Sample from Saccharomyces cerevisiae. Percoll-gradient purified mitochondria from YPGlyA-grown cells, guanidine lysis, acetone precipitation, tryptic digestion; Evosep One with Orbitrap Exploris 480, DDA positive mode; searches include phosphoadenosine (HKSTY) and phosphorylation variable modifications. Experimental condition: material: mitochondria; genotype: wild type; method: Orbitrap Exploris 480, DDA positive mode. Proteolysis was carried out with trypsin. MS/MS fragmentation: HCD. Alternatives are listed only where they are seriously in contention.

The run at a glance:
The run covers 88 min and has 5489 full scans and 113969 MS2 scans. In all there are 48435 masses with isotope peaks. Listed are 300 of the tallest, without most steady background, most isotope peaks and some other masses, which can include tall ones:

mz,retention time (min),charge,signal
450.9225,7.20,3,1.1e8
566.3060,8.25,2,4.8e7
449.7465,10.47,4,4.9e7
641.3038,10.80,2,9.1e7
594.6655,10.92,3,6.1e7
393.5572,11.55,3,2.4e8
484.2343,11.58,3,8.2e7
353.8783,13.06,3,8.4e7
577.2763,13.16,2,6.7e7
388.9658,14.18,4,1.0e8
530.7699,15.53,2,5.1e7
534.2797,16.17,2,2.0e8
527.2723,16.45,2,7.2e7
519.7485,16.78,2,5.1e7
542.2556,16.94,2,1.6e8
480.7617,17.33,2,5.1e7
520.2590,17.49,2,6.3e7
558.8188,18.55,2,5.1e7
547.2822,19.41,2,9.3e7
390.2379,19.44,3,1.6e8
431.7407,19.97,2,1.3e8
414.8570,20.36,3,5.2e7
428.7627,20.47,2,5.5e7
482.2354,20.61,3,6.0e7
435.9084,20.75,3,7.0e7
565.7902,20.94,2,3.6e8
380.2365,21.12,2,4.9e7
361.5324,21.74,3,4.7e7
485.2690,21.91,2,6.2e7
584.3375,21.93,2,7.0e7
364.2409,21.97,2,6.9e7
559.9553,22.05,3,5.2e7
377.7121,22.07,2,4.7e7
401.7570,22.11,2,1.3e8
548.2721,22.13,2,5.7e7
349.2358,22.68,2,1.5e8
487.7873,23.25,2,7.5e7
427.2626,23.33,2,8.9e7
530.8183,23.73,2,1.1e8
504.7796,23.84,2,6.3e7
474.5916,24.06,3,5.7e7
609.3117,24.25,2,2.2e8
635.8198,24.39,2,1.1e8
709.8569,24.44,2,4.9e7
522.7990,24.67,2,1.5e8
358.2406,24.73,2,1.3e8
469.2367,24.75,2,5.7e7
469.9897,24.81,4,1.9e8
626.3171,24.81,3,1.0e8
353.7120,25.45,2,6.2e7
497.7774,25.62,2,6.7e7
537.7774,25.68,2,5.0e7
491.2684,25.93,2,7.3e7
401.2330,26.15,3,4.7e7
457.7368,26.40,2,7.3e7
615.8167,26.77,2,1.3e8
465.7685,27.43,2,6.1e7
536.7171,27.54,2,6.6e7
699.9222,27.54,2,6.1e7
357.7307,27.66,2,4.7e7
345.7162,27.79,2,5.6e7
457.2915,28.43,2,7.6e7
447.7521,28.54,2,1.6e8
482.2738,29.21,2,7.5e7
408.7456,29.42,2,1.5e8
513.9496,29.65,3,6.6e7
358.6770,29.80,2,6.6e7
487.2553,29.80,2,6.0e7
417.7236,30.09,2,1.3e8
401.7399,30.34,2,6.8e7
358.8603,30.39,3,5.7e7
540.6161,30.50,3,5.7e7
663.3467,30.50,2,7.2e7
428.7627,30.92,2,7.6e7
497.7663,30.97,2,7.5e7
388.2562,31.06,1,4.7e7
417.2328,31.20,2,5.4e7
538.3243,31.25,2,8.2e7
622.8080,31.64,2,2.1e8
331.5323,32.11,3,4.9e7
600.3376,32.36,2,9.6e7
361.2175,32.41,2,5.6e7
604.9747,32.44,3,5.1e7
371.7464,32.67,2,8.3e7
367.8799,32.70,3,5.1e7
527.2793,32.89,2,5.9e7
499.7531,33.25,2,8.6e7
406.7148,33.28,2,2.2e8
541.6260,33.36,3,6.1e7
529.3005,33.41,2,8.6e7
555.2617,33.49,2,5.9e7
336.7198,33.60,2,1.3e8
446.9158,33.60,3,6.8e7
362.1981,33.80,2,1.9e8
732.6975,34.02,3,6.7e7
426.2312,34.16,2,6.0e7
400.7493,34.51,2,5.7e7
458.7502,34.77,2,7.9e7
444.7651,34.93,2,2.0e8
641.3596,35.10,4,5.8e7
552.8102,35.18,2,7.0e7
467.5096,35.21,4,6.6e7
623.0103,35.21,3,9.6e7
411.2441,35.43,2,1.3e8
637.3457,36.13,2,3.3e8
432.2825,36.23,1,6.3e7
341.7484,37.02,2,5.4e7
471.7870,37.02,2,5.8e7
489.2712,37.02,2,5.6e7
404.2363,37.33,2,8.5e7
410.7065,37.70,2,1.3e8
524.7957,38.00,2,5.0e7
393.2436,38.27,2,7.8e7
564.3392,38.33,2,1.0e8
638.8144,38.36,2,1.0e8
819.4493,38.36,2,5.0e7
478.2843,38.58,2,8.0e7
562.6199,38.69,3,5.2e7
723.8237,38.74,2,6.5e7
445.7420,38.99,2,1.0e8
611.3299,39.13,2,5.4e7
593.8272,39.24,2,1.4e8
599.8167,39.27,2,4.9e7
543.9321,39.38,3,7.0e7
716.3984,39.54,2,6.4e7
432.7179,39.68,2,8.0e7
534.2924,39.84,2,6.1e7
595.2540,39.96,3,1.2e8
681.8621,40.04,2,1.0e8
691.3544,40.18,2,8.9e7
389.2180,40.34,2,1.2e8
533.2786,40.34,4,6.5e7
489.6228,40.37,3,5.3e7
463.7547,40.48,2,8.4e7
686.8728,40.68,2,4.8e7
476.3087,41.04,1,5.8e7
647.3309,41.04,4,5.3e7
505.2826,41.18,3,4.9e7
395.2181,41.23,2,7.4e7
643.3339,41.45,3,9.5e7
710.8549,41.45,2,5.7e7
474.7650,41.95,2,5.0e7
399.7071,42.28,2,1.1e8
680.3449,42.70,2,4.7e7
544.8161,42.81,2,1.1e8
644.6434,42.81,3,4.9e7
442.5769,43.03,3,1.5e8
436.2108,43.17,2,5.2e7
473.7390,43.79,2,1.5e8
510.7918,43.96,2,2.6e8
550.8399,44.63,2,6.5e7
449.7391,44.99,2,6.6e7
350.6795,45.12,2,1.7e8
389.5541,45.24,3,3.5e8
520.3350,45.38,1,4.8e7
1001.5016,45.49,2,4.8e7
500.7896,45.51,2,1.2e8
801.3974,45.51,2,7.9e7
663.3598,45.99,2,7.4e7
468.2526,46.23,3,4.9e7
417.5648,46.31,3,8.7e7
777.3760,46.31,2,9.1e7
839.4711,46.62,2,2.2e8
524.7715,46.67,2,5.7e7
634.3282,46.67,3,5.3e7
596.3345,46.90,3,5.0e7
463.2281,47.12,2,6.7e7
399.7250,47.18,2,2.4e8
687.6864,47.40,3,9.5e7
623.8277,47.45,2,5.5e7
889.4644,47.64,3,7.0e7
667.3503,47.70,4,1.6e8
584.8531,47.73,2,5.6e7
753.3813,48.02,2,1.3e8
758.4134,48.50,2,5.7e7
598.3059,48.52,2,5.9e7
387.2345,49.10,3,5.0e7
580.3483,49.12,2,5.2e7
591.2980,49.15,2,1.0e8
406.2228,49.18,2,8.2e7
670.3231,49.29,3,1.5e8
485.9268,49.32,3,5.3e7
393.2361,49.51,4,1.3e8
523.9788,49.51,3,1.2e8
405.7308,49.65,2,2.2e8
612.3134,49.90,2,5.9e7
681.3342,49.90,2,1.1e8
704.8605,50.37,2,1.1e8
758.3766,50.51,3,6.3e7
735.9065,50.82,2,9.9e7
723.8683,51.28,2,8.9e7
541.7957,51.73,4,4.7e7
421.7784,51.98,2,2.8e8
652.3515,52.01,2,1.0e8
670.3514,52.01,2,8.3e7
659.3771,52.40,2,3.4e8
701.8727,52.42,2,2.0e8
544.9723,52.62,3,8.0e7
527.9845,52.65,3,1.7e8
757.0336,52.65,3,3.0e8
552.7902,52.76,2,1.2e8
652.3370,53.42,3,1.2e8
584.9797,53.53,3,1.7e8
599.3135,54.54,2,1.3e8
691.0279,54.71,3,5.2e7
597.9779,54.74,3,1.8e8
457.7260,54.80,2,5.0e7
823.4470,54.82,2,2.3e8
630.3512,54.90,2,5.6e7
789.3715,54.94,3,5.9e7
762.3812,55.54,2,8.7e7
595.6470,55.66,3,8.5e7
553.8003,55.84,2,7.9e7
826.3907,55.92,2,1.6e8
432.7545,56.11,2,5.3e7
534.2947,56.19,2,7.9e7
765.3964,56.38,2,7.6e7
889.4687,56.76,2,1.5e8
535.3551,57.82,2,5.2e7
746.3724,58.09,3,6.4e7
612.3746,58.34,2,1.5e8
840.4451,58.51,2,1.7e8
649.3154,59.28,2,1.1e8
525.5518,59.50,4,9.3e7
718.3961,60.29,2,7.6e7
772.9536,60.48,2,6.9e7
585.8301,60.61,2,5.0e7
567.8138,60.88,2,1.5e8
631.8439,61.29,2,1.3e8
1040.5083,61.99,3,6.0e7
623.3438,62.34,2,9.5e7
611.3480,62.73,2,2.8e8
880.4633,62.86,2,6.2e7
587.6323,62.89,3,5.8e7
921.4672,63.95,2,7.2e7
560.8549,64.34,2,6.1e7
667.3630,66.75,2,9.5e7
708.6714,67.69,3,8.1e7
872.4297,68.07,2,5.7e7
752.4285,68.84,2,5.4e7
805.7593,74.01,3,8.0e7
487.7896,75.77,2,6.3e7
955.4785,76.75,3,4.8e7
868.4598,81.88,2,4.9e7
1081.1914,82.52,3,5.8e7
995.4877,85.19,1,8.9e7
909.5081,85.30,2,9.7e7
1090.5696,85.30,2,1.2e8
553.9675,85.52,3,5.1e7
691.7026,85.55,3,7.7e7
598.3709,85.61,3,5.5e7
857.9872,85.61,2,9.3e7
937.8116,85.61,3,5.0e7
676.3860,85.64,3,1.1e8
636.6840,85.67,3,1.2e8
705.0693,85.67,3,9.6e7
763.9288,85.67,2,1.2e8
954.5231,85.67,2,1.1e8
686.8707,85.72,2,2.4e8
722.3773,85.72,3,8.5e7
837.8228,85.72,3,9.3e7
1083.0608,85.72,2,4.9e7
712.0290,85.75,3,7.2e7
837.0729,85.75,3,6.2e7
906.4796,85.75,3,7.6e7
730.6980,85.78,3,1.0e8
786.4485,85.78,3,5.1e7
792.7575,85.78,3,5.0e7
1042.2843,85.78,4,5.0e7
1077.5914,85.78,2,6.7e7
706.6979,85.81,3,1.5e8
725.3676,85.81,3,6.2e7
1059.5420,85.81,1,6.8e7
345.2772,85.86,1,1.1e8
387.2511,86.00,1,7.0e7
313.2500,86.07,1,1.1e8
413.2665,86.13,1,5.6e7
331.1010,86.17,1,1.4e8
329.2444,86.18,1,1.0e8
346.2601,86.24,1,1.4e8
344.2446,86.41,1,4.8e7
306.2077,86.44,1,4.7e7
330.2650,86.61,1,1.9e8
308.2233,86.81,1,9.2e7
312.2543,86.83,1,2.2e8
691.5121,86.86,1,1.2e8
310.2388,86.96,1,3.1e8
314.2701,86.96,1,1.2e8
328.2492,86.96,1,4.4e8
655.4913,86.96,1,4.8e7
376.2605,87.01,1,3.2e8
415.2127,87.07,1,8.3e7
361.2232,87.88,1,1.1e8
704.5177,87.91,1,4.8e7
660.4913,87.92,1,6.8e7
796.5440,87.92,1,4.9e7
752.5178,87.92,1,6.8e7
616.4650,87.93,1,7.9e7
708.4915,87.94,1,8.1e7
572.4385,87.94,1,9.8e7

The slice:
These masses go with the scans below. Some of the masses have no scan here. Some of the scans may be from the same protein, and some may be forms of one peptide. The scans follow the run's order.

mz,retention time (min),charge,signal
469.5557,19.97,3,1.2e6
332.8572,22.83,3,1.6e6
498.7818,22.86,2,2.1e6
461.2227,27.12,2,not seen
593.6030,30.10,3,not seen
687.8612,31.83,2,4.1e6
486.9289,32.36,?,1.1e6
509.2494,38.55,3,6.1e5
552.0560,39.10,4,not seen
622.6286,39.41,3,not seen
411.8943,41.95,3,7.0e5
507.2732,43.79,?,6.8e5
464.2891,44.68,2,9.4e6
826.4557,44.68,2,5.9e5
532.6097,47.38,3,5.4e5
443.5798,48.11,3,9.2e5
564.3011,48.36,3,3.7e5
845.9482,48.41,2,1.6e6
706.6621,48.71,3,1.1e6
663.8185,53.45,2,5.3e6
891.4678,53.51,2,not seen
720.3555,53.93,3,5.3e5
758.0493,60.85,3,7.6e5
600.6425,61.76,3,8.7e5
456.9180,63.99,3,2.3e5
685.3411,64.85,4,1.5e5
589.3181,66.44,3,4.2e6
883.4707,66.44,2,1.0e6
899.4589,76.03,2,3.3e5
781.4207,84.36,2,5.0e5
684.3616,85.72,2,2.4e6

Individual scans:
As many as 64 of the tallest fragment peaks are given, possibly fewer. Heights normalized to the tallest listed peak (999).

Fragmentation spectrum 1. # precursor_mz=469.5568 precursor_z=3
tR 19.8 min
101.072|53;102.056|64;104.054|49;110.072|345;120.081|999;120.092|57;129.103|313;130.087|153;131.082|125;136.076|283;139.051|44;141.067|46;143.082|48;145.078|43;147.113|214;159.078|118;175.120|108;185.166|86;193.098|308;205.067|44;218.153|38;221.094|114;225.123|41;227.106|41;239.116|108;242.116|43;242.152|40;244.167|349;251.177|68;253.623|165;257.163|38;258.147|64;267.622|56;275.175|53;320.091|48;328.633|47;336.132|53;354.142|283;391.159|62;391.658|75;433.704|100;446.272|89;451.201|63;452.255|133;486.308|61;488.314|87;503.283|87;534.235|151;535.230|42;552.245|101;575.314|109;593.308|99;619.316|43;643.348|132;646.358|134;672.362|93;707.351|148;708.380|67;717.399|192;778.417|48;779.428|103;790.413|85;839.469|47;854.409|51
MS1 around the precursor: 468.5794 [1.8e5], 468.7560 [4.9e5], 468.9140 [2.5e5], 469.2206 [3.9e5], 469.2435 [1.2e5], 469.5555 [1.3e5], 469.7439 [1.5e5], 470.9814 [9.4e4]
Possible sequences:
- HTDPTFGM[Oxidation]DLQK at M+1 (almost certain)
Source protein: Putative redox protein FMP46, mitochondrial (FMP46, P36141)
Annotation:
m/z 101.072: imm Q
m/z 104.054: imm M
m/z 110.072: imm H
m/z 120.081: imm F
m/z 129.103: y1-H2O
m/z 130.087: y1-NH3
m/z 147.113: y1
m/z 239.116: b2
m/z 257.163: y2-H2O
m/z 258.147: y2-NH3
m/z 267.622: b5-H2O 2+
m/z 275.175: y2
m/z 320.091: internal GM[Oxidation]D
m/z 336.132: b3-H2O
m/z 354.142: b3
m/z 451.201: b4
m/z 503.283: y4
m/z 534.235: b5-H2O
m/z 552.245: b5
m/z 643.348: y6-CH4SO
m/z 707.351: y6
m/z 790.413: y7-CH4SO
m/z 854.409: y7

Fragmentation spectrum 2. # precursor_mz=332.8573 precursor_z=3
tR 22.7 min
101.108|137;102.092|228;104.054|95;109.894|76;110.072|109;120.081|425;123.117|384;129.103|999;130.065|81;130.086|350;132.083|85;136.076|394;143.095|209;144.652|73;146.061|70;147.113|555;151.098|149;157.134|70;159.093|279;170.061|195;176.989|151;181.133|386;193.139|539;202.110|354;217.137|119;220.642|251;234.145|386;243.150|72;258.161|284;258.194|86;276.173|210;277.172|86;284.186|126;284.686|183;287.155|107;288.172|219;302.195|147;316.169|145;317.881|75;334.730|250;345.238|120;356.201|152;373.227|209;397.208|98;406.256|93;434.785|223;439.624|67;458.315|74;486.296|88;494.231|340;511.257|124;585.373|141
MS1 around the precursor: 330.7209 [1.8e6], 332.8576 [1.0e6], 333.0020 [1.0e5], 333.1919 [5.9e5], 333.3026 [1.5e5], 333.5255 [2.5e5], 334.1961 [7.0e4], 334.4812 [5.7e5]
Possible sequences:
- KFPLNYSK (almost certain)
Source protein: Altered inheritance of mitochondria protein 9, mitochondrial (AIM9, P40053)
Annotation:
m/z 101.108: a1
m/z 120.081: imm F
m/z 129.103: y1-H2O
m/z 130.086: y1-NH3
m/z 136.076: imm Y
m/z 147.113: y1
m/z 234.145: y2
m/z 258.161: b2-H2O
m/z 276.173: b2
m/z 356.201: b3-NH3
m/z 373.227: b3
m/z 397.208: y3
m/z 494.231: y4-NH3
m/z 511.257: y4

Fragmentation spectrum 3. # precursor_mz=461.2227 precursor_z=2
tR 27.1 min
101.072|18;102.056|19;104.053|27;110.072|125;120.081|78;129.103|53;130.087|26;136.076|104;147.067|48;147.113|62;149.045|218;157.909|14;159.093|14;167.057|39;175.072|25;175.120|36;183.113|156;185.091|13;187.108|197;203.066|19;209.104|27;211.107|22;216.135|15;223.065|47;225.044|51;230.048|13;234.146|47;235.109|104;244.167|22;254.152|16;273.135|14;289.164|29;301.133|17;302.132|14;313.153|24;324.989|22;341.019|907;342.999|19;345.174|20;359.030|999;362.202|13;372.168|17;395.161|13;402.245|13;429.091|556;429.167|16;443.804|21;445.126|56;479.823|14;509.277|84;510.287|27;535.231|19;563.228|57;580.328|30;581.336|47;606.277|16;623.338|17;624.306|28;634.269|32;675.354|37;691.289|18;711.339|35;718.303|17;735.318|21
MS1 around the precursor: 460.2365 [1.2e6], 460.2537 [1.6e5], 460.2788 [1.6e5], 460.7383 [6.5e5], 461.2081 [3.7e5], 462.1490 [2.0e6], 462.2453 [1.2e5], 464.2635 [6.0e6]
Possible sequences:
- [Gln->pyro-Glu]-QVSDFQSK (highly likely)
Source protein: Altered inheritance of mitochondria protein 9, mitochondrial (AIM9, P40053)
Annotation:
m/z 101.072: imm Q
m/z 120.081: imm F
m/z 129.103: y1-H2O
m/z 130.087: y1-NH3
m/z 147.113: y1
m/z 183.113: a2
m/z 211.107: b2
m/z 216.135: y2-H2O
m/z 234.146: y2
m/z 345.174: y3-NH3
m/z 362.202: y3
m/z 395.161: b4-H2O
m/z 509.277: y4
m/z 606.277: y5-H2O
m/z 624.306: y5
m/z 711.339: y6

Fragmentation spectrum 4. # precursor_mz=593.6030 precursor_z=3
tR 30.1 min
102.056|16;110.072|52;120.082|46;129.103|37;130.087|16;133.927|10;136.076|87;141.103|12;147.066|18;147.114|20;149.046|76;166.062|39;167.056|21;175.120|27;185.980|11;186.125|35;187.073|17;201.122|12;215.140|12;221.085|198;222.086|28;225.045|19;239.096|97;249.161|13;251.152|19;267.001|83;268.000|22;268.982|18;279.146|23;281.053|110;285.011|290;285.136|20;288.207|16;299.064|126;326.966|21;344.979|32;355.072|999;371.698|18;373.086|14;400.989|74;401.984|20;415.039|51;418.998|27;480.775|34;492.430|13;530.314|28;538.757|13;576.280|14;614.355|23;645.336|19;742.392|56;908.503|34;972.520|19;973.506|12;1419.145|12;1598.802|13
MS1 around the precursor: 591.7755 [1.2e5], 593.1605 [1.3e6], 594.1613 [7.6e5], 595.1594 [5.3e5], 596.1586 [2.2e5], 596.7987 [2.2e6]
Possible sequences:
- EDIYDGETNPDLQNR (highly likely)
Source protein: Altered inheritance of mitochondria protein 9, mitochondrial (AIM9, P40053)
Annotation:
m/z 102.056: a1
m/z 136.076: imm Y
m/z 175.120: y1
m/z 371.698: y6 2+
m/z 530.314: y4
m/z 645.336: y5
m/z 742.392: y6

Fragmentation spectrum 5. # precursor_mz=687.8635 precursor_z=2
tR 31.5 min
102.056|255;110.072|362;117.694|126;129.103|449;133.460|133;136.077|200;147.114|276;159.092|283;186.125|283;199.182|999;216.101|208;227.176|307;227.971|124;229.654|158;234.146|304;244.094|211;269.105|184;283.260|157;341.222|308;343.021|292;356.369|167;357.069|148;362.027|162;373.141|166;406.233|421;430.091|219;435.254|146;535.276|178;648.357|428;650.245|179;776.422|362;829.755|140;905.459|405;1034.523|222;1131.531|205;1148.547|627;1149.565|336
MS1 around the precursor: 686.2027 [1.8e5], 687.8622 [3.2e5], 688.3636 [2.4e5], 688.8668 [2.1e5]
Possible sequences:
- LLNEEQLETASK (almost certain)
Source protein: ATPase expression protein 3 (AEP3, Q12089)
Annotation:
m/z 102.056: imm E
m/z 129.103: y1-H2O
m/z 147.114: y1
m/z 199.182: a2
m/z 216.101: internal NE-CO
m/z 227.176: b2
m/z 234.146: y2
m/z 244.094: internal NE
m/z 341.222: b3
m/z 406.233: y4
m/z 535.276: y5
m/z 648.357: y6
m/z 776.422: y7
m/z 905.459: y8
m/z 1034.523: y9
m/z 1131.531: y10-NH3
m/z 1148.547: y10

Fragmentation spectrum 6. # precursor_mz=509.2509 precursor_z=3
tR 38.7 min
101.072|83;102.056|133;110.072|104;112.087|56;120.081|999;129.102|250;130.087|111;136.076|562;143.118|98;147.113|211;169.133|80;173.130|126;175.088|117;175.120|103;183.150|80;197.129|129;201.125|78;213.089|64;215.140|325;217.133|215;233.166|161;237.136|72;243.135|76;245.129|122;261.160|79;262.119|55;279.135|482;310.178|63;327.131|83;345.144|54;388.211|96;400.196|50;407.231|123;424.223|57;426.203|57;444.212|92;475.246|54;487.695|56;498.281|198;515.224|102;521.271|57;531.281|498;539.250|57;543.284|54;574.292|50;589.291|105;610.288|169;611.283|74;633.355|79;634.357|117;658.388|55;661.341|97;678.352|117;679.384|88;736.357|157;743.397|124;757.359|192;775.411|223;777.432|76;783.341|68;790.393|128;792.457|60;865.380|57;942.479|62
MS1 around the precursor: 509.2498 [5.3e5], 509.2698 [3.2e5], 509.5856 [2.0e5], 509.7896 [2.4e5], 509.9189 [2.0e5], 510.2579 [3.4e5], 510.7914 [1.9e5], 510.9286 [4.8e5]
Possible sequences:
- RINNYEFNWNR (almost certain)
Source protein: Arginine--tRNA ligase, mitochondrial (MSR1, P38714)
Annotation:
m/z 102.056: imm E
m/z 112.087: imm R-NH3
m/z 120.081: imm F
m/z 136.076: imm Y
m/z 175.120: y1
m/z 475.246: y3
m/z 498.281: b4
m/z 589.291: y4
m/z 610.288: b9-H2O 2+
m/z 633.355: a5
m/z 661.341: b5
m/z 736.357: y5
m/z 790.393: b6
m/z 865.380: y6

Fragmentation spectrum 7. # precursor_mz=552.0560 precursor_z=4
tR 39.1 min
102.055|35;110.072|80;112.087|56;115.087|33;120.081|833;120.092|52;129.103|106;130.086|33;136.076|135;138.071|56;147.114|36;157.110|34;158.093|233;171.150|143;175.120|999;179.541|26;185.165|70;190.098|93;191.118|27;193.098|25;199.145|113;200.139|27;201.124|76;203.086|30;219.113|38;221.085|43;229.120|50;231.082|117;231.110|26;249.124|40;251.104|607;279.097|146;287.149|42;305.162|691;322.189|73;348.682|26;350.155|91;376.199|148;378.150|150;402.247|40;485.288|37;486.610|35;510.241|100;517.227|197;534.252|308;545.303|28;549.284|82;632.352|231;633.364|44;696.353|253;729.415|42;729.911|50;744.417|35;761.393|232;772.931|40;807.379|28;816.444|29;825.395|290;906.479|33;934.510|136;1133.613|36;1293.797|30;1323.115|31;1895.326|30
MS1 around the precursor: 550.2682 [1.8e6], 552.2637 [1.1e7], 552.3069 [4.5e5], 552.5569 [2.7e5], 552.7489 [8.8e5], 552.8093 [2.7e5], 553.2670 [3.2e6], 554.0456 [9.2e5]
Possible sequences:
- VVVEFSSPNIAKPFHAGHLR (highly likely)
Source protein: Arginine--tRNA ligase, mitochondrial (MSR1, P38714)
Annotation:
m/z 102.055: imm E
m/z 110.072: imm H
m/z 112.087: imm R-NH3
m/z 120.081: imm F
m/z 157.110: y1-H2O
m/z 158.093: y1-NH3
m/z 171.150: a2
m/z 175.120: y1
m/z 199.145: b2
m/z 486.610: y13 3+
m/z 729.415: y13 2+
m/z 729.911: y13 2+ M+1
m/z 772.931: y14 2+
m/z 816.444: y15 2+
m/z 934.510: y8
Likely interfering peptide: DYEFM[Oxidation]NIR (2+, m/z 552.25): b2 279.097, y3 402.247, y4 549.284, y5 696.353, y6 825.395

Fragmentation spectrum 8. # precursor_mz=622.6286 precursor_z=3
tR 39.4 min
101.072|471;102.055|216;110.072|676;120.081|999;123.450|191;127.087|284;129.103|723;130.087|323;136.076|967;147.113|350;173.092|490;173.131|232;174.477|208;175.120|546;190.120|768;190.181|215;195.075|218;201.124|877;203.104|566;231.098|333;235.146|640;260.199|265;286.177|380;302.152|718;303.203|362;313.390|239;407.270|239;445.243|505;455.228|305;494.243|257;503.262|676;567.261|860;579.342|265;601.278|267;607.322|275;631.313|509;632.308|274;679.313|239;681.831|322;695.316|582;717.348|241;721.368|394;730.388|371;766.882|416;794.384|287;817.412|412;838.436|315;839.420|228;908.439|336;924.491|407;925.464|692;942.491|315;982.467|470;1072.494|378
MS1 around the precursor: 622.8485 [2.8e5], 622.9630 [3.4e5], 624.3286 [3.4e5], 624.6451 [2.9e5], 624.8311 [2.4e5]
Possible sequences:
- DLQHINFGM[Oxidation]VQGM[Oxidation]STR (almost certain)
Source protein: Arginine--tRNA ligase, mitochondrial (MSR1, P38714)
Annotation:
m/z 101.072: imm Q
m/z 110.072: imm H
m/z 120.081: imm F
m/z 175.120: y1
m/z 201.124: a2
m/z 494.243: b4
m/z 503.262: y5-CH4SO
m/z 567.261: y5
m/z 607.322: b5
m/z 695.316: y6
m/z 721.368: b6
m/z 730.388: y7-CH4SO
m/z 794.384: y7
m/z 908.439: b8-NH3
m/z 925.464: b8
m/z 1072.494: b9

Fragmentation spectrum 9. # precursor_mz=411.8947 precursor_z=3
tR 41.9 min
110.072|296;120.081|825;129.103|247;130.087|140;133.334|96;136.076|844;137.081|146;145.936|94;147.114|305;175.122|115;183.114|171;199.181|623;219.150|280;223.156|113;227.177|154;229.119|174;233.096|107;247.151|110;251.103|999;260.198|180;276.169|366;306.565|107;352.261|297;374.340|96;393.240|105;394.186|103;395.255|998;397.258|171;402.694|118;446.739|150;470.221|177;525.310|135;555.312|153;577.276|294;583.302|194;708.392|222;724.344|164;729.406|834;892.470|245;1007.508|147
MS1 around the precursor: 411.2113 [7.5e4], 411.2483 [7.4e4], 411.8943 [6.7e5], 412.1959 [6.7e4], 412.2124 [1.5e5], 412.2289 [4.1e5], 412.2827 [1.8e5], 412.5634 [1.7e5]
Possible sequences:
- LLDYGFQHLK (almost certain)
Source protein: ATPase expression protein 3 (AEP3, Q12089)
Annotation:
m/z 110.072: imm H
m/z 120.081: imm F
m/z 129.103: y1-H2O
m/z 130.087: y1-NH3
m/z 136.076: imm Y
m/z 137.081: imm Y M+1
m/z 147.114: y1
m/z 199.181: a2
m/z 227.177: b2
m/z 229.119: internal LD
m/z 260.198: y2
m/z 397.258: y3
m/z 446.739: y7 2+
m/z 525.310: y4
m/z 729.406: y6
m/z 892.470: y7
m/z 1007.508: y8

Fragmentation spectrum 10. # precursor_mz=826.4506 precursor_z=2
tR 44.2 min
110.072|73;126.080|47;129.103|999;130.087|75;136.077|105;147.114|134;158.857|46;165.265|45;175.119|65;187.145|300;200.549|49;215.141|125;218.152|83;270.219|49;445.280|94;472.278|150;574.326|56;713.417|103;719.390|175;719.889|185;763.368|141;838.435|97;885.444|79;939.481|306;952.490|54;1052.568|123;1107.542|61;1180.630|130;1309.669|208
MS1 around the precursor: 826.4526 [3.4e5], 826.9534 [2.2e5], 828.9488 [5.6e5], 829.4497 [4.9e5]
Possible sequences:
- TLKEQITTYENLAK (almost certain)
Source protein: Altered inheritance of mitochondria protein 9, mitochondrial (AIM9, P40053)
Annotation:
m/z 129.103: y1-H2O
m/z 130.087: y1-NH3
m/z 136.077: imm Y
m/z 147.114: y1
m/z 187.145: a2
m/z 215.141: b2
m/z 218.152: y2
m/z 445.280: y4
m/z 472.278: b4
m/z 574.326: y5
m/z 713.417: b6
m/z 719.390: y12 2+
m/z 719.889: y12 2+ M+1
m/z 838.435: y7
m/z 939.481: y8
m/z 1052.568: y9
m/z 1180.630: y10
m/z 1309.669: y11

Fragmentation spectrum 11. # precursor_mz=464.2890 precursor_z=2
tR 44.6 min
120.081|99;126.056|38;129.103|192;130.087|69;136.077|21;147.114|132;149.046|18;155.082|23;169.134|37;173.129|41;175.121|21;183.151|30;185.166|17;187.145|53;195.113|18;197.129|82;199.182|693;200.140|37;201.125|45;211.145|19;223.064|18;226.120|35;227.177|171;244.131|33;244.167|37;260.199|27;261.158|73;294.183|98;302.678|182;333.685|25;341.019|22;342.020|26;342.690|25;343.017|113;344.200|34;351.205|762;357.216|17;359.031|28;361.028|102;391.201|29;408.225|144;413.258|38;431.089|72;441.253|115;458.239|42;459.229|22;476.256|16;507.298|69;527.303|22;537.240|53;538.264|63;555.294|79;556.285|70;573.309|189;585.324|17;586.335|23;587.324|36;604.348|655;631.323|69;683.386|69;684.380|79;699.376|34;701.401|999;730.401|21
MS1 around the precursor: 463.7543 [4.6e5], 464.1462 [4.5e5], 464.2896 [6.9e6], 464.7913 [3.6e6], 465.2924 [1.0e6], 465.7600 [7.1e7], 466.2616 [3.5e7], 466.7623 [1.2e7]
Possible sequences:
- ILPPVFNK (almost certain)
Source protein: Altered inheritance of mitochondria protein 9, mitochondrial (AIM9, P40053)
Annotation:
m/z 120.081: imm F
m/z 129.103: y1-H2O
m/z 130.087: y1-NH3
m/z 147.114: y1
m/z 169.134: internal PV-CO
m/z 183.151: internal LP-CO
m/z 195.113: internal PP
m/z 197.129: internal PV
m/z 199.182: a2
m/z 211.145: internal LP
m/z 227.177: b2
m/z 244.131: y2-NH3
m/z 261.158: y2
m/z 294.183: internal PPV
m/z 302.678: y5 2+
m/z 342.690: y6-NH3 2+
m/z 344.200: internal PVF
m/z 351.205: y6 2+
m/z 391.201: y3-NH3
m/z 408.225: y3
m/z 441.253: internal PPVF
m/z 458.239: internal PVFN
m/z 507.298: y4
m/z 555.294: internal PPVFN
m/z 587.324: y5-NH3
m/z 604.348: y5
m/z 684.380: y6-NH3
m/z 701.401: y6

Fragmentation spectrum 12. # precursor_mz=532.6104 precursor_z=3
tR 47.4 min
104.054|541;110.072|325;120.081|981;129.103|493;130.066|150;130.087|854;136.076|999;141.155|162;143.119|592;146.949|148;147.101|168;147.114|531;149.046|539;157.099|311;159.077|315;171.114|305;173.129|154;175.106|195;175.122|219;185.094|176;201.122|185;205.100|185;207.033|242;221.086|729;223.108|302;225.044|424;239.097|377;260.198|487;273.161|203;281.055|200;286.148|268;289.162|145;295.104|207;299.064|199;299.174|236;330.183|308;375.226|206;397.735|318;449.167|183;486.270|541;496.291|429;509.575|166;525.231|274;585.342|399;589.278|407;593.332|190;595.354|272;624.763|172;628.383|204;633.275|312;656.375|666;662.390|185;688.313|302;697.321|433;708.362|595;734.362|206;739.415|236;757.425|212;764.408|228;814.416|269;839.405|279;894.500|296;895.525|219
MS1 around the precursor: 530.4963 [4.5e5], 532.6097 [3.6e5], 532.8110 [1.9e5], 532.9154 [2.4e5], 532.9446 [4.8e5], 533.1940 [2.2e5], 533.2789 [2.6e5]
Possible sequences:
- IRSEVATMDFADLK (almost certain)
Source protein: Altered inheritance of mitochondria protein 9, mitochondrial (AIM9, P40053)
Annotation:
m/z 104.054: imm M
m/z 120.081: imm F
m/z 129.103: y1-H2O
m/z 130.087: y1-NH3
m/z 147.114: y1
m/z 260.198: y2
m/z 375.226: y3
m/z 449.167: internal DFAD
m/z 486.270: b4
m/z 585.342: b5
m/z 593.332: y5
m/z 628.383: a6
m/z 656.375: b6
m/z 708.362: y6
m/z 739.415: b7-H2O
m/z 757.425: b7
m/z 839.405: y7

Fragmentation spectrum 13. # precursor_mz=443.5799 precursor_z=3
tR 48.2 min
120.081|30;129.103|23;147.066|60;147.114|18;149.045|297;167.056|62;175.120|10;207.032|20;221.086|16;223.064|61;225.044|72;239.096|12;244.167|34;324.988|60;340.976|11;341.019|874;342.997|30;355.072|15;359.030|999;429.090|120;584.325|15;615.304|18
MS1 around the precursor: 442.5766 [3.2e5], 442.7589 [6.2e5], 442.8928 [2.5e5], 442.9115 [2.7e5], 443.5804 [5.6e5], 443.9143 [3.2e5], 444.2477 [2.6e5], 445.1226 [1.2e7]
Possible sequences:
- QMKPFLGPWPK (highly likely)
Source protein: Altered inheritance of mitochondria protein 9, mitochondrial (AIM9, P40053)
Annotation:
m/z 120.081: imm F
m/z 129.103: y1-H2O
m/z 147.114: y1
m/z 244.167: y2
m/z 584.325: y5
m/z 615.304: b5-NH3

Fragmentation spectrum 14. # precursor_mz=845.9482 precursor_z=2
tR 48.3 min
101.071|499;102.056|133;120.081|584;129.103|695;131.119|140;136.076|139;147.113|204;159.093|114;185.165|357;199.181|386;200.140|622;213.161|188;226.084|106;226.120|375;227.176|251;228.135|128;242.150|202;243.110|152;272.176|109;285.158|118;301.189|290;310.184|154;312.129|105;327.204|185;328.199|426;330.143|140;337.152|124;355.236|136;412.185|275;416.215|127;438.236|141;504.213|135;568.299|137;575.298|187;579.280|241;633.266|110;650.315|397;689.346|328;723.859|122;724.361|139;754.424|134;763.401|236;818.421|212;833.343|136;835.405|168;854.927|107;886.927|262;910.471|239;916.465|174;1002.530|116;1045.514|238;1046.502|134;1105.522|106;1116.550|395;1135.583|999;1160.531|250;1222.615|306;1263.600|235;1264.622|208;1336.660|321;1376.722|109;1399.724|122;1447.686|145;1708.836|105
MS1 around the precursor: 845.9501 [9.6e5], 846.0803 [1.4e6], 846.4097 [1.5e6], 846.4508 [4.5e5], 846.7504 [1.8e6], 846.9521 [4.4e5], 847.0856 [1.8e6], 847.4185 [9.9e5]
Possible sequences:
- ILQNSPQFIAYDGPK (almost certain)
Source protein: Altered inheritance of mitochondria protein 9, mitochondrial (AIM9, P40053)
Annotation:
m/z 101.071: imm Q
m/z 120.081: imm F
m/z 129.103: y1-H2O
m/z 136.076: imm Y
m/z 147.113: y1
m/z 199.181: a2
m/z 227.176: b2
m/z 301.189: y3
m/z 312.129: internal QNS-H2O
m/z 330.143: internal QNS
m/z 355.236: b3
m/z 416.215: y4
m/z 568.299: y10 2+
m/z 579.280: y5
m/z 650.315: y6
m/z 723.859: y13-H2O 2+
m/z 724.361: y13-H2O 2+ M+1
m/z 763.401: y7
m/z 910.471: y8
m/z 1135.583: y10
m/z 1222.615: y11
m/z 1336.660: y12
m/z 1447.686: y13-NH3

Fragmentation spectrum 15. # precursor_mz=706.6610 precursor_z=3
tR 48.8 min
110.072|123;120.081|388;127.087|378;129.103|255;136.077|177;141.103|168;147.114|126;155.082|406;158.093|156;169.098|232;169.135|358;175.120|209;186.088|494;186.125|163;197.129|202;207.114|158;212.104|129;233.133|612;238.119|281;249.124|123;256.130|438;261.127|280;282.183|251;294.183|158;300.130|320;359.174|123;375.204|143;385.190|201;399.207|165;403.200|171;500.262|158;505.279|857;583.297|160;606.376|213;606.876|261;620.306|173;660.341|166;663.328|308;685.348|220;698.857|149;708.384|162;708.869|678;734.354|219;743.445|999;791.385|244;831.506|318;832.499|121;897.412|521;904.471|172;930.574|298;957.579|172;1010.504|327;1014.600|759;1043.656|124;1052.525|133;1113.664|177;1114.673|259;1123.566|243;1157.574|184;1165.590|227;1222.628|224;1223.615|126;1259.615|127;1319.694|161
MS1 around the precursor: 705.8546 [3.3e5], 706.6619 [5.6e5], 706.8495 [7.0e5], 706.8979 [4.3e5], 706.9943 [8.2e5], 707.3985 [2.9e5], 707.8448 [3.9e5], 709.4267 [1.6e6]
Possible sequences:
- M[Oxidation]LSFEGDTGPYLQYTHSR (highly likely)
Source protein: Arginine--tRNA ligase, mitochondrial (MSR1, P38714)
Annotation:
m/z 110.072: imm H
m/z 120.081: imm F
m/z 136.077: imm Y
m/z 158.093: y1-NH3
m/z 175.120: y1
m/z 197.129: b2-CH4SO
m/z 233.133: a2
m/z 261.127: b2
m/z 500.262: y4
m/z 663.328: y5
m/z 791.385: y6
m/z 904.471: y7
Likely interfering peptide: GPTFIYNDPNFK (2+, m/z 706.85): y1 147.114, b2 155.082, b3 256.130, y2 294.183, b4 403.200, y4 505.279, y5 620.306, y6 734.354, y7 897.412, y8 1010.504, y9 1157.574

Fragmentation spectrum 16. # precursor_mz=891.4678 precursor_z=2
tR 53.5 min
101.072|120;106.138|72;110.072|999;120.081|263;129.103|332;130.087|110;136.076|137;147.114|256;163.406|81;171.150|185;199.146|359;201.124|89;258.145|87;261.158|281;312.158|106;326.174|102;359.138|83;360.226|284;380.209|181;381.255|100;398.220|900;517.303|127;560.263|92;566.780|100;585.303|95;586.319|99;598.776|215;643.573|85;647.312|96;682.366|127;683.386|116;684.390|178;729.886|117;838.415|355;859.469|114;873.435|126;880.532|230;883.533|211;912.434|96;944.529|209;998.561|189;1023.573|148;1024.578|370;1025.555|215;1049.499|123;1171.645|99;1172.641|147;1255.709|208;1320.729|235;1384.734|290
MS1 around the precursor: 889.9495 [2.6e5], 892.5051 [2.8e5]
Possible sequences:
- LFHPDLDPM[Oxidation]NIIVNK (almost certain)
Source protein: Altered inheritance of mitochondria protein 9, mitochondrial (AIM9, P40053)
Annotation:
m/z 110.072: imm H
m/z 120.081: imm F
m/z 129.103: y1-H2O
m/z 130.087: y1-NH3
m/z 147.114: y1
m/z 261.158: b2
m/z 326.174: internal PDL
m/z 359.138: internal PM[Oxidation]N
m/z 360.226: y3
m/z 380.209: b3-H2O
m/z 398.220: b3
m/z 598.776: b10 2+
m/z 838.415: b7
m/z 859.469: parent-CH4SO 2+
m/z 880.532: y8-CH4SO
m/z 944.529: y8
m/z 1172.641: y10
m/z 1320.729: y12-CH4SO
m/z 1384.734: y12

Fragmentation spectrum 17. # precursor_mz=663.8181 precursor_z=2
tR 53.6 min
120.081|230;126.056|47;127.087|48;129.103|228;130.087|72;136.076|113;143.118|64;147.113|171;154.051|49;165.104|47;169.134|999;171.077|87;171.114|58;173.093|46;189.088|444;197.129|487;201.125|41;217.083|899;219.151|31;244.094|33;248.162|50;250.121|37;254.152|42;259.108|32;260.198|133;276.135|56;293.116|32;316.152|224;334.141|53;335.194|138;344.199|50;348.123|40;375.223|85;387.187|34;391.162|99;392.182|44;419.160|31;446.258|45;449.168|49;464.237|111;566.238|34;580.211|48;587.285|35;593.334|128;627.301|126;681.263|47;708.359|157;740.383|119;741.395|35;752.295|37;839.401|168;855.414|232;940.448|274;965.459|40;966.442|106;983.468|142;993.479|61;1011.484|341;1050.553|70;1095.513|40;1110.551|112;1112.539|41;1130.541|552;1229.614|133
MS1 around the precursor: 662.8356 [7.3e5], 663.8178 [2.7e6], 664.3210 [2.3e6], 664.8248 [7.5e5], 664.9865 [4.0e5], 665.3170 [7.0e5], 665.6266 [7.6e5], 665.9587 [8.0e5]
Against scan 12, this peptide measures about 269.19 Da lighter. Recurring here: that scan's y1, y2, y3, y5, y6 and y7. Shifted by that mass: scan 12's b4 to 217.083 (b2 here), b5 to 316.152 (b3 here), b6 to 387.187 (b4 here).
Possible sequences:
- SEVATMDFADLK (almost certain)
Source protein: Altered inheritance of mitochondria protein 9, mitochondrial (AIM9, P40053)
Annotation:
m/z 120.081: imm F
m/z 129.103: y1-H2O
m/z 130.087: y1-NH3
m/z 143.118: internal VA-CO
m/z 147.113: y1
m/z 171.114: internal VA
m/z 173.093: internal AT
m/z 189.088: a2
m/z 217.083: b2
m/z 260.198: y2
m/z 316.152: b3
m/z 334.141: internal DFA
m/z 348.123: internal TMD
m/z 375.223: y3
m/z 387.187: b4
m/z 419.160: internal ATMD
m/z 446.258: y4
m/z 449.168: internal DFAD
m/z 593.334: y5
m/z 708.359: y6
m/z 839.401: y7
m/z 940.448: y8
m/z 993.479: y9-H2O
m/z 1011.484: y9
m/z 1110.551: y10

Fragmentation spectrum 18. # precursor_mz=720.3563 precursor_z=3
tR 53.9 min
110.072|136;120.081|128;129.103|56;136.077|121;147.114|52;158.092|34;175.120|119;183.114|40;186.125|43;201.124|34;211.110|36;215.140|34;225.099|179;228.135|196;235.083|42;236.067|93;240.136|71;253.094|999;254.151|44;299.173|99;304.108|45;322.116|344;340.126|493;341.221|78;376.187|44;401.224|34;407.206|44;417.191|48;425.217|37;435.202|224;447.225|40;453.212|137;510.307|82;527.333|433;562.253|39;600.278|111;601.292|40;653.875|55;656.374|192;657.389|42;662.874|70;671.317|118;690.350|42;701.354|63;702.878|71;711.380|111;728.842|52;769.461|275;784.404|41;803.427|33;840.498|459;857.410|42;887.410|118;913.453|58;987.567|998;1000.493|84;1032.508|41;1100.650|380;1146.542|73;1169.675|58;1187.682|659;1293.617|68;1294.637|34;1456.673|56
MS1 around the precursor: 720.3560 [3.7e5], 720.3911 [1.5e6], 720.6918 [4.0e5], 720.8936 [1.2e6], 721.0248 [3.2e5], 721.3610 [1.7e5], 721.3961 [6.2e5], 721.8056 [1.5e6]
Possible sequences:
- LNAFGSIYFNNDLKDGNEK (highly likely)
Source protein: Altered inheritance of mitochondria protein 9, mitochondrial (AIM9, P40053)
Annotation:
m/z 120.081: imm F
m/z 129.103: y1-H2O
m/z 136.077: imm Y
m/z 147.114: y1
m/z 211.110: b2-NH3
m/z 228.135: b2
m/z 299.173: b3
m/z 447.225: y4
m/z 562.253: y5
m/z 690.350: y6
m/z 728.842: y12 2+
m/z 803.427: y7
m/z 857.410: y15 2+
m/z 1032.508: y9
m/z 1146.542: y10
m/z 1293.617: y11
m/z 1456.673: y12
Likely interfering peptide: DHSIFALEPGVVR (2+, m/z 720.39): y1 175.120, b2 253.094, b3 340.126, b4 453.212, y5 527.333, b5 600.278, y6 656.374, b6 671.317, y7 769.461, b7 784.404, y8 840.498, y9 987.567, y10 1100.650, y11 1187.682

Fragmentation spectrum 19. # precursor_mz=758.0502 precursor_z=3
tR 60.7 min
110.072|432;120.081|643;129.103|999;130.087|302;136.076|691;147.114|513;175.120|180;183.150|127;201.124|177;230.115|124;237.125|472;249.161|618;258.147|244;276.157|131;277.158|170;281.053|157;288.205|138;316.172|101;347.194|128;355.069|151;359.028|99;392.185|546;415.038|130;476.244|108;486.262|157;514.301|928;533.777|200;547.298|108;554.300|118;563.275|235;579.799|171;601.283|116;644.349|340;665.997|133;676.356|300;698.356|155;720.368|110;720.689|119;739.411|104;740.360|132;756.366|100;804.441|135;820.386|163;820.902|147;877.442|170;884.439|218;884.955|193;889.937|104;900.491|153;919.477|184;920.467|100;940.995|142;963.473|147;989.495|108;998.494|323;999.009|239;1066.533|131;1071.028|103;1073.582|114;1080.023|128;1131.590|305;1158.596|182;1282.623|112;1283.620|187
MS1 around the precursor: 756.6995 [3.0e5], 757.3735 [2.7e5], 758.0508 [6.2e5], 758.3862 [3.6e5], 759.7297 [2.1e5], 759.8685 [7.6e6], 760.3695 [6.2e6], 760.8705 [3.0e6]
Possible sequences:
- IYDLKEDITDFDKLSEAEK (almost certain)
Source protein: Altered inheritance of mitochondria protein 9, mitochondrial (AIM9, P40053)
Annotation:
m/z 120.081: imm F
m/z 129.103: y1-H2O
m/z 130.087: y1-NH3
m/z 136.076: imm Y
m/z 147.114: y1
m/z 201.124: internal LS
m/z 249.161: a2
m/z 258.147: y2-H2O
m/z 276.157: y2
m/z 277.158: b2
m/z 347.194: y3
m/z 392.185: b3
m/z 476.244: y4
m/z 533.777: y9 2+
m/z 563.275: y5
m/z 665.997: y17 3+
m/z 676.356: y6
m/z 698.356: y12 2+
m/z 804.441: y7
m/z 820.386: y14 2+
m/z 877.442: b7
m/z 884.439: y15 2+
m/z 889.937: b15-H2O 2+
m/z 919.477: y8
m/z 940.995: y16 2+
m/z 963.473: b16 2+
m/z 989.495: y17-H2O 2+
m/z 998.494: y17 2+
m/z 999.009: b17 2+
m/z 1066.533: y9
m/z 1071.028: y18-H2O 2+
m/z 1080.023: y18 2+
m/z 1282.623: y11

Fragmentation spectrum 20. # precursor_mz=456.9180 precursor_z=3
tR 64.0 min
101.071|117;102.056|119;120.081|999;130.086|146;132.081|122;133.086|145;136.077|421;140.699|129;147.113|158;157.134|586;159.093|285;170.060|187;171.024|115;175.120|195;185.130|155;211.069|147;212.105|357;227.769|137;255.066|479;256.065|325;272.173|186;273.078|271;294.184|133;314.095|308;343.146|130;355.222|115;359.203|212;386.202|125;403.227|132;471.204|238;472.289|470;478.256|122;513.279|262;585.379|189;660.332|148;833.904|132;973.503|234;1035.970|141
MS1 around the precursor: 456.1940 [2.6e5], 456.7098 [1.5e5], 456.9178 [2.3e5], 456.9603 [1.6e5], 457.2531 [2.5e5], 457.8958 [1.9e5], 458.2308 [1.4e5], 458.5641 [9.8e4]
Possible sequences:
- AIPNMQELLSPR (almost certain)
Source protein: Altered inheritance of mitochondria protein 9, mitochondrial (AIM9, P40053)
Annotation:
m/z 101.071: imm Q
m/z 102.056: imm E
m/z 157.134: a2
m/z 175.120: y1
m/z 185.130: b2
m/z 272.173: y2
m/z 343.146: internal PNM
m/z 359.203: y3
m/z 471.204: internal PNMQ
m/z 472.289: y4
m/z 478.256: y8-H2O 2+
m/z 585.379: y5
m/z 973.503: y8

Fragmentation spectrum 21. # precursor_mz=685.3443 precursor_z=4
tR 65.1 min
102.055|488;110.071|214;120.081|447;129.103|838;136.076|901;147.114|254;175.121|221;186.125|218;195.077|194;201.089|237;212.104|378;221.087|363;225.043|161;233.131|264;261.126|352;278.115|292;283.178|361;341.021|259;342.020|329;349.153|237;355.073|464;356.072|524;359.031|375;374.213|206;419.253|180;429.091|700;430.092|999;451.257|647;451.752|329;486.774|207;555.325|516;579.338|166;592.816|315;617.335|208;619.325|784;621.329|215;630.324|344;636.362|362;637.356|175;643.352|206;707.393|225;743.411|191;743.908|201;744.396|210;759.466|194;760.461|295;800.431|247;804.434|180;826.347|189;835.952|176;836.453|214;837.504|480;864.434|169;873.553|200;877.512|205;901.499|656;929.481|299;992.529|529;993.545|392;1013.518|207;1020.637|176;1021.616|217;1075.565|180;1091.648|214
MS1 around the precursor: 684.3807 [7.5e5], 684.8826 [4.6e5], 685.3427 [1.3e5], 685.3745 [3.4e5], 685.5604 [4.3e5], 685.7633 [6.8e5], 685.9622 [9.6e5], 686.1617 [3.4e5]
Possible sequences:
- ALHDISGIDHSLILNALESTNSM[Oxidation]DR (highly likely)
Source protein: Arginine--tRNA ligase, mitochondrial (MSR1, P38714)
Annotation:
m/z 102.055: imm E
m/z 110.071: imm H
m/z 175.121: y1
m/z 619.325: b6-H2O
m/z 621.329: b12-H2O 2+
m/z 630.324: b12 2+
m/z 743.411: b14 2+
m/z 743.908: b14 2+ M+1
m/z 800.431: b15 2+
m/z 826.347: y7
m/z 835.952: b16 2+
m/z 836.453: b16 2+ M+1

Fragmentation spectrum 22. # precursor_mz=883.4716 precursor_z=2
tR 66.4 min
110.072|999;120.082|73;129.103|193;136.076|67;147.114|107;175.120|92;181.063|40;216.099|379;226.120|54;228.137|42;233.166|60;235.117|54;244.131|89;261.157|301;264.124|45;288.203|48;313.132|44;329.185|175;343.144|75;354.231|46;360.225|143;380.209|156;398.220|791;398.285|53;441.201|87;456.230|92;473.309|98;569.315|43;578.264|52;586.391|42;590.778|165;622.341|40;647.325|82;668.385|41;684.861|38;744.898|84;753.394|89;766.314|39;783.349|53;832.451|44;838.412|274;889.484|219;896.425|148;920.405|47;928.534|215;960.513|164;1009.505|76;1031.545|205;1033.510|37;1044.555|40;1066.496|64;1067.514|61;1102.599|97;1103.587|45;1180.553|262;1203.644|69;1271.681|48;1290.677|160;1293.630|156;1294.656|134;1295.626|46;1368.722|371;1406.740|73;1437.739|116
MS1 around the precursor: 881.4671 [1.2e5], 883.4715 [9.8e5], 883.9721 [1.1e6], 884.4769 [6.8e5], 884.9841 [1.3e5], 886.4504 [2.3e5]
Relative to scan 16, the neutral mass is about 15.99 Da lighter. Shared peaks include that scan's b2, b3, b7, y1 and y3. Shifted by that mass, divided by the ion's charge: scan 16's b10 2+ to 590.778, y8 to 928.534, y12 to 1368.722.
Possible sequences:
- LFHPDLDPMNIIVNK (almost certain)
Source protein: Altered inheritance of mitochondria protein 9, mitochondrial (AIM9, P40053)
Annotation:
m/z 110.072: imm H
m/z 120.082: imm F
m/z 129.103: y1-H2O
m/z 147.114: y1
m/z 233.166: a2
m/z 244.131: y2-NH3
m/z 261.157: b2
m/z 343.144: internal PMN
m/z 360.225: y3
m/z 380.209: b3-H2O
m/z 398.220: b3
m/z 441.201: internal PDLD
m/z 456.230: internal PMNI
m/z 473.309: y4
m/z 569.315: internal PMNII
m/z 586.391: y5
m/z 590.778: b10 2+
m/z 647.325: b11 2+
m/z 668.385: internal PMNIIV
m/z 684.861: y12 2+
m/z 753.394: b13 2+
m/z 838.412: b7
m/z 928.534: y8
m/z 1066.496: b9
m/z 1180.553: b10
m/z 1271.681: y11
m/z 1293.630: b11
m/z 1368.722: y12
m/z 1406.740: b12

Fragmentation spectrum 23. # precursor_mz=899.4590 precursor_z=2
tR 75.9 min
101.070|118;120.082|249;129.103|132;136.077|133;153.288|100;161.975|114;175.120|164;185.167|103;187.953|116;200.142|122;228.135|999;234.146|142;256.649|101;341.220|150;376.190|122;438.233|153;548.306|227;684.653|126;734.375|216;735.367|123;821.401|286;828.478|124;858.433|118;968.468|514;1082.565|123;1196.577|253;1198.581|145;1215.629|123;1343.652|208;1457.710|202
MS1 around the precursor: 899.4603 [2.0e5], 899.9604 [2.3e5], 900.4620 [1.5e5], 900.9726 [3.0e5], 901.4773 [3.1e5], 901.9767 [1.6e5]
Possible sequences:
- LNINFDIFSGESQVSK (almost certain)
Source protein: Arginine--tRNA ligase, mitochondrial (MSR1, P38714)
Annotation:
m/z 101.070: imm Q
m/z 120.082: imm F
m/z 129.103: y1-H2O
m/z 200.142: a2
m/z 228.135: b2
m/z 234.146: y2
m/z 341.220: b3
m/z 376.190: internal FDI
m/z 438.233: b4-NH3
m/z 548.306: y5
m/z 734.375: y7
m/z 821.401: y8
m/z 968.468: y9
m/z 1196.577: y11
m/z 1343.652: y12
m/z 1457.710: y13

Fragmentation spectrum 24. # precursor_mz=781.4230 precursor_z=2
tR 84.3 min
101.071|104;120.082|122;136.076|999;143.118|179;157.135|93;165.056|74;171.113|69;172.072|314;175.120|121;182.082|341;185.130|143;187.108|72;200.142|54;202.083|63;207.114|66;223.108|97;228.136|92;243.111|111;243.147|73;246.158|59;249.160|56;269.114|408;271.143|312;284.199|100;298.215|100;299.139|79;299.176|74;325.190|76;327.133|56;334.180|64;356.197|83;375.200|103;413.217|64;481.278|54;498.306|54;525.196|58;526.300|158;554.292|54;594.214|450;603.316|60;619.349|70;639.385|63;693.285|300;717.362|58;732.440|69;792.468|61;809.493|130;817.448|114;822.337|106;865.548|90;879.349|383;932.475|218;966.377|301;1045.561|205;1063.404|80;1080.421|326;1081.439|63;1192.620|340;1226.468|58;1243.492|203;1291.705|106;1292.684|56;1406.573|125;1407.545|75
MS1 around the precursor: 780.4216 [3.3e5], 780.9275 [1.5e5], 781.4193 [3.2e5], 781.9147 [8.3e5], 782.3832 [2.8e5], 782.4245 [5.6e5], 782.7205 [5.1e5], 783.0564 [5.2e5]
Possible sequences:
- GNVVFLDTILDEAR (highly likely)
Source protein: Arginine--tRNA ligase, mitochondrial (MSR1, P38714)
Annotation:
m/z 120.082: imm F
m/z 172.072: b2
m/z 175.120: y1
m/z 243.147: a3
m/z 246.158: y2
m/z 271.143: b3
m/z 375.200: y3
m/z 603.316: y5
m/z 817.448: y7
m/z 932.475: y8
m/z 1045.561: y9
m/z 1192.620: y10
m/z 1291.705: y11

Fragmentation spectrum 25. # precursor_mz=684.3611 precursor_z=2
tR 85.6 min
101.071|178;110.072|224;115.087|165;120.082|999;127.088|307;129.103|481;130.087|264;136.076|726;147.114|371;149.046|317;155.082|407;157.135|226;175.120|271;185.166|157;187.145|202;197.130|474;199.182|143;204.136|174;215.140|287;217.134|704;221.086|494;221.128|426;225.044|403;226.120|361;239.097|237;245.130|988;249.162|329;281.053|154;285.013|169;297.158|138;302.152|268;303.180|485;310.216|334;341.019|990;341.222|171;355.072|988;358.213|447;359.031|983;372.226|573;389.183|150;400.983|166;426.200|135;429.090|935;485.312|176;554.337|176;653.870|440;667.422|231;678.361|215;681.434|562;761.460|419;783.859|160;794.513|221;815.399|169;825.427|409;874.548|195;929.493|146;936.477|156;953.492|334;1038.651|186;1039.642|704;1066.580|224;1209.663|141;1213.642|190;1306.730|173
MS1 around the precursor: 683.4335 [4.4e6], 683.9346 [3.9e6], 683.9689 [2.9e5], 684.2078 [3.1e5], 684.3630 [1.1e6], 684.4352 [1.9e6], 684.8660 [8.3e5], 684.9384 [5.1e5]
Possible sequences:
- GPFLQFFLDQR (almost certain)
Source protein: Arginine--tRNA ligase, mitochondrial (MSR1, P38714)
Annotation:
m/z 101.071: imm Q
m/z 120.082: imm F
m/z 127.088: a2
m/z 155.082: b2
m/z 175.120: y1
m/z 302.152: b3
m/z 303.180: y2
m/z 678.361: y5
m/z 825.427: y6
m/z 953.492: y7
m/z 1066.580: y8
m/z 1213.642: y9

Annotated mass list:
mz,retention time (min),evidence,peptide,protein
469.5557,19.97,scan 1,HTDPTFGM[Oxidation]DLQK at M+1,FMP46
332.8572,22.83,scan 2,KFPLNYSK,AIM9
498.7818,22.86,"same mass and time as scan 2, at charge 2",KFPLNYSK,AIM9
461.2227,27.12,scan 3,[Gln->pyro-Glu]-QVSDFQSK,AIM9
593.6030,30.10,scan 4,EDIYDGETNPDLQNR,AIM9
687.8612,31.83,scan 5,LLNEEQLETASK,AEP3
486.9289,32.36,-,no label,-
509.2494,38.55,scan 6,RINNYEFNWNR,MSR1
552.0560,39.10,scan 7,VVVEFSSPNIAKPFHAGHLR,MSR1
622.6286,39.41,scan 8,DLQHINFGM[Oxidation]VQGM[Oxidation]STR,MSR1
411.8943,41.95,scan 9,LLDYGFQHLK,AEP3
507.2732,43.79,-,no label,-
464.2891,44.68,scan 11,ILPPVFNK,AIM9
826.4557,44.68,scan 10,TLKEQITTYENLAK,AIM9
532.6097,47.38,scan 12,IRSEVATMDFADLK,AIM9
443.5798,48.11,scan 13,QMKPFLGPWPK,AIM9
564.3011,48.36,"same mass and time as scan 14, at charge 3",ILQNSPQFIAYDGPK,AIM9
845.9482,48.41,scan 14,ILQNSPQFIAYDGPK,AIM9
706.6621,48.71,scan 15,M[Oxidation]LSFEGDTGPYLQYTHSR,MSR1
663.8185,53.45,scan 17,SEVATMDFADLK,AIM9
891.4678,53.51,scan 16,LFHPDLDPM[Oxidation]NIIVNK,AIM9
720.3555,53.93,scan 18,LNAFGSIYFNNDLKDGNEK,AIM9
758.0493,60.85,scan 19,IYDLKEDITDFDKLSEAEK,AIM9
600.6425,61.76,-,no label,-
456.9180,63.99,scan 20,AIPNMQELLSPR,AIM9
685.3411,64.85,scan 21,ALHDISGIDHSLILNALESTNSM[Oxidation]DR,MSR1
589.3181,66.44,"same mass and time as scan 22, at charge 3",LFHPDLDPMNIIVNK,AIM9
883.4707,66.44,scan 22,LFHPDLDPMNIIVNK,AIM9
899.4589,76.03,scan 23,LNINFDIFSGESQVSK,MSR1
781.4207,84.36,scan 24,GNVVFLDTILDEAR,MSR1
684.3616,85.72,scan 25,GPFLQFFLDQR,MSR1

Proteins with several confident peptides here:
- Scans 2, 3, 4, 10, 11, 12, 13, 14, 16, 17, 18, 19, 20 and 22: 13 peptides of Altered inheritance of mitochondria protein 9, mitochondrial (AIM9, P40053). These scans cover residues 108-115, 184-197, 255-262, 268-286, 291-305, 328-338, 376-389, 401-427, 446-479 and 560-567 of its 627 residues.
- Scans 5 and 9: 2 peptides of ATPase expression protein 3 (AEP3, Q12089). These scans cover residues 370-391 of its 606 residues.
- Scans 6, 7, 8, 15, 21, 23, 24 and 25: 8 peptides of Arginine--tRNA ligase, mitochondrial (MSR1, P38714). These scans cover residues 80-104, 143-153, 181-200, 320-335, 432-447, 449-462 and 503-531 of its 643 residues.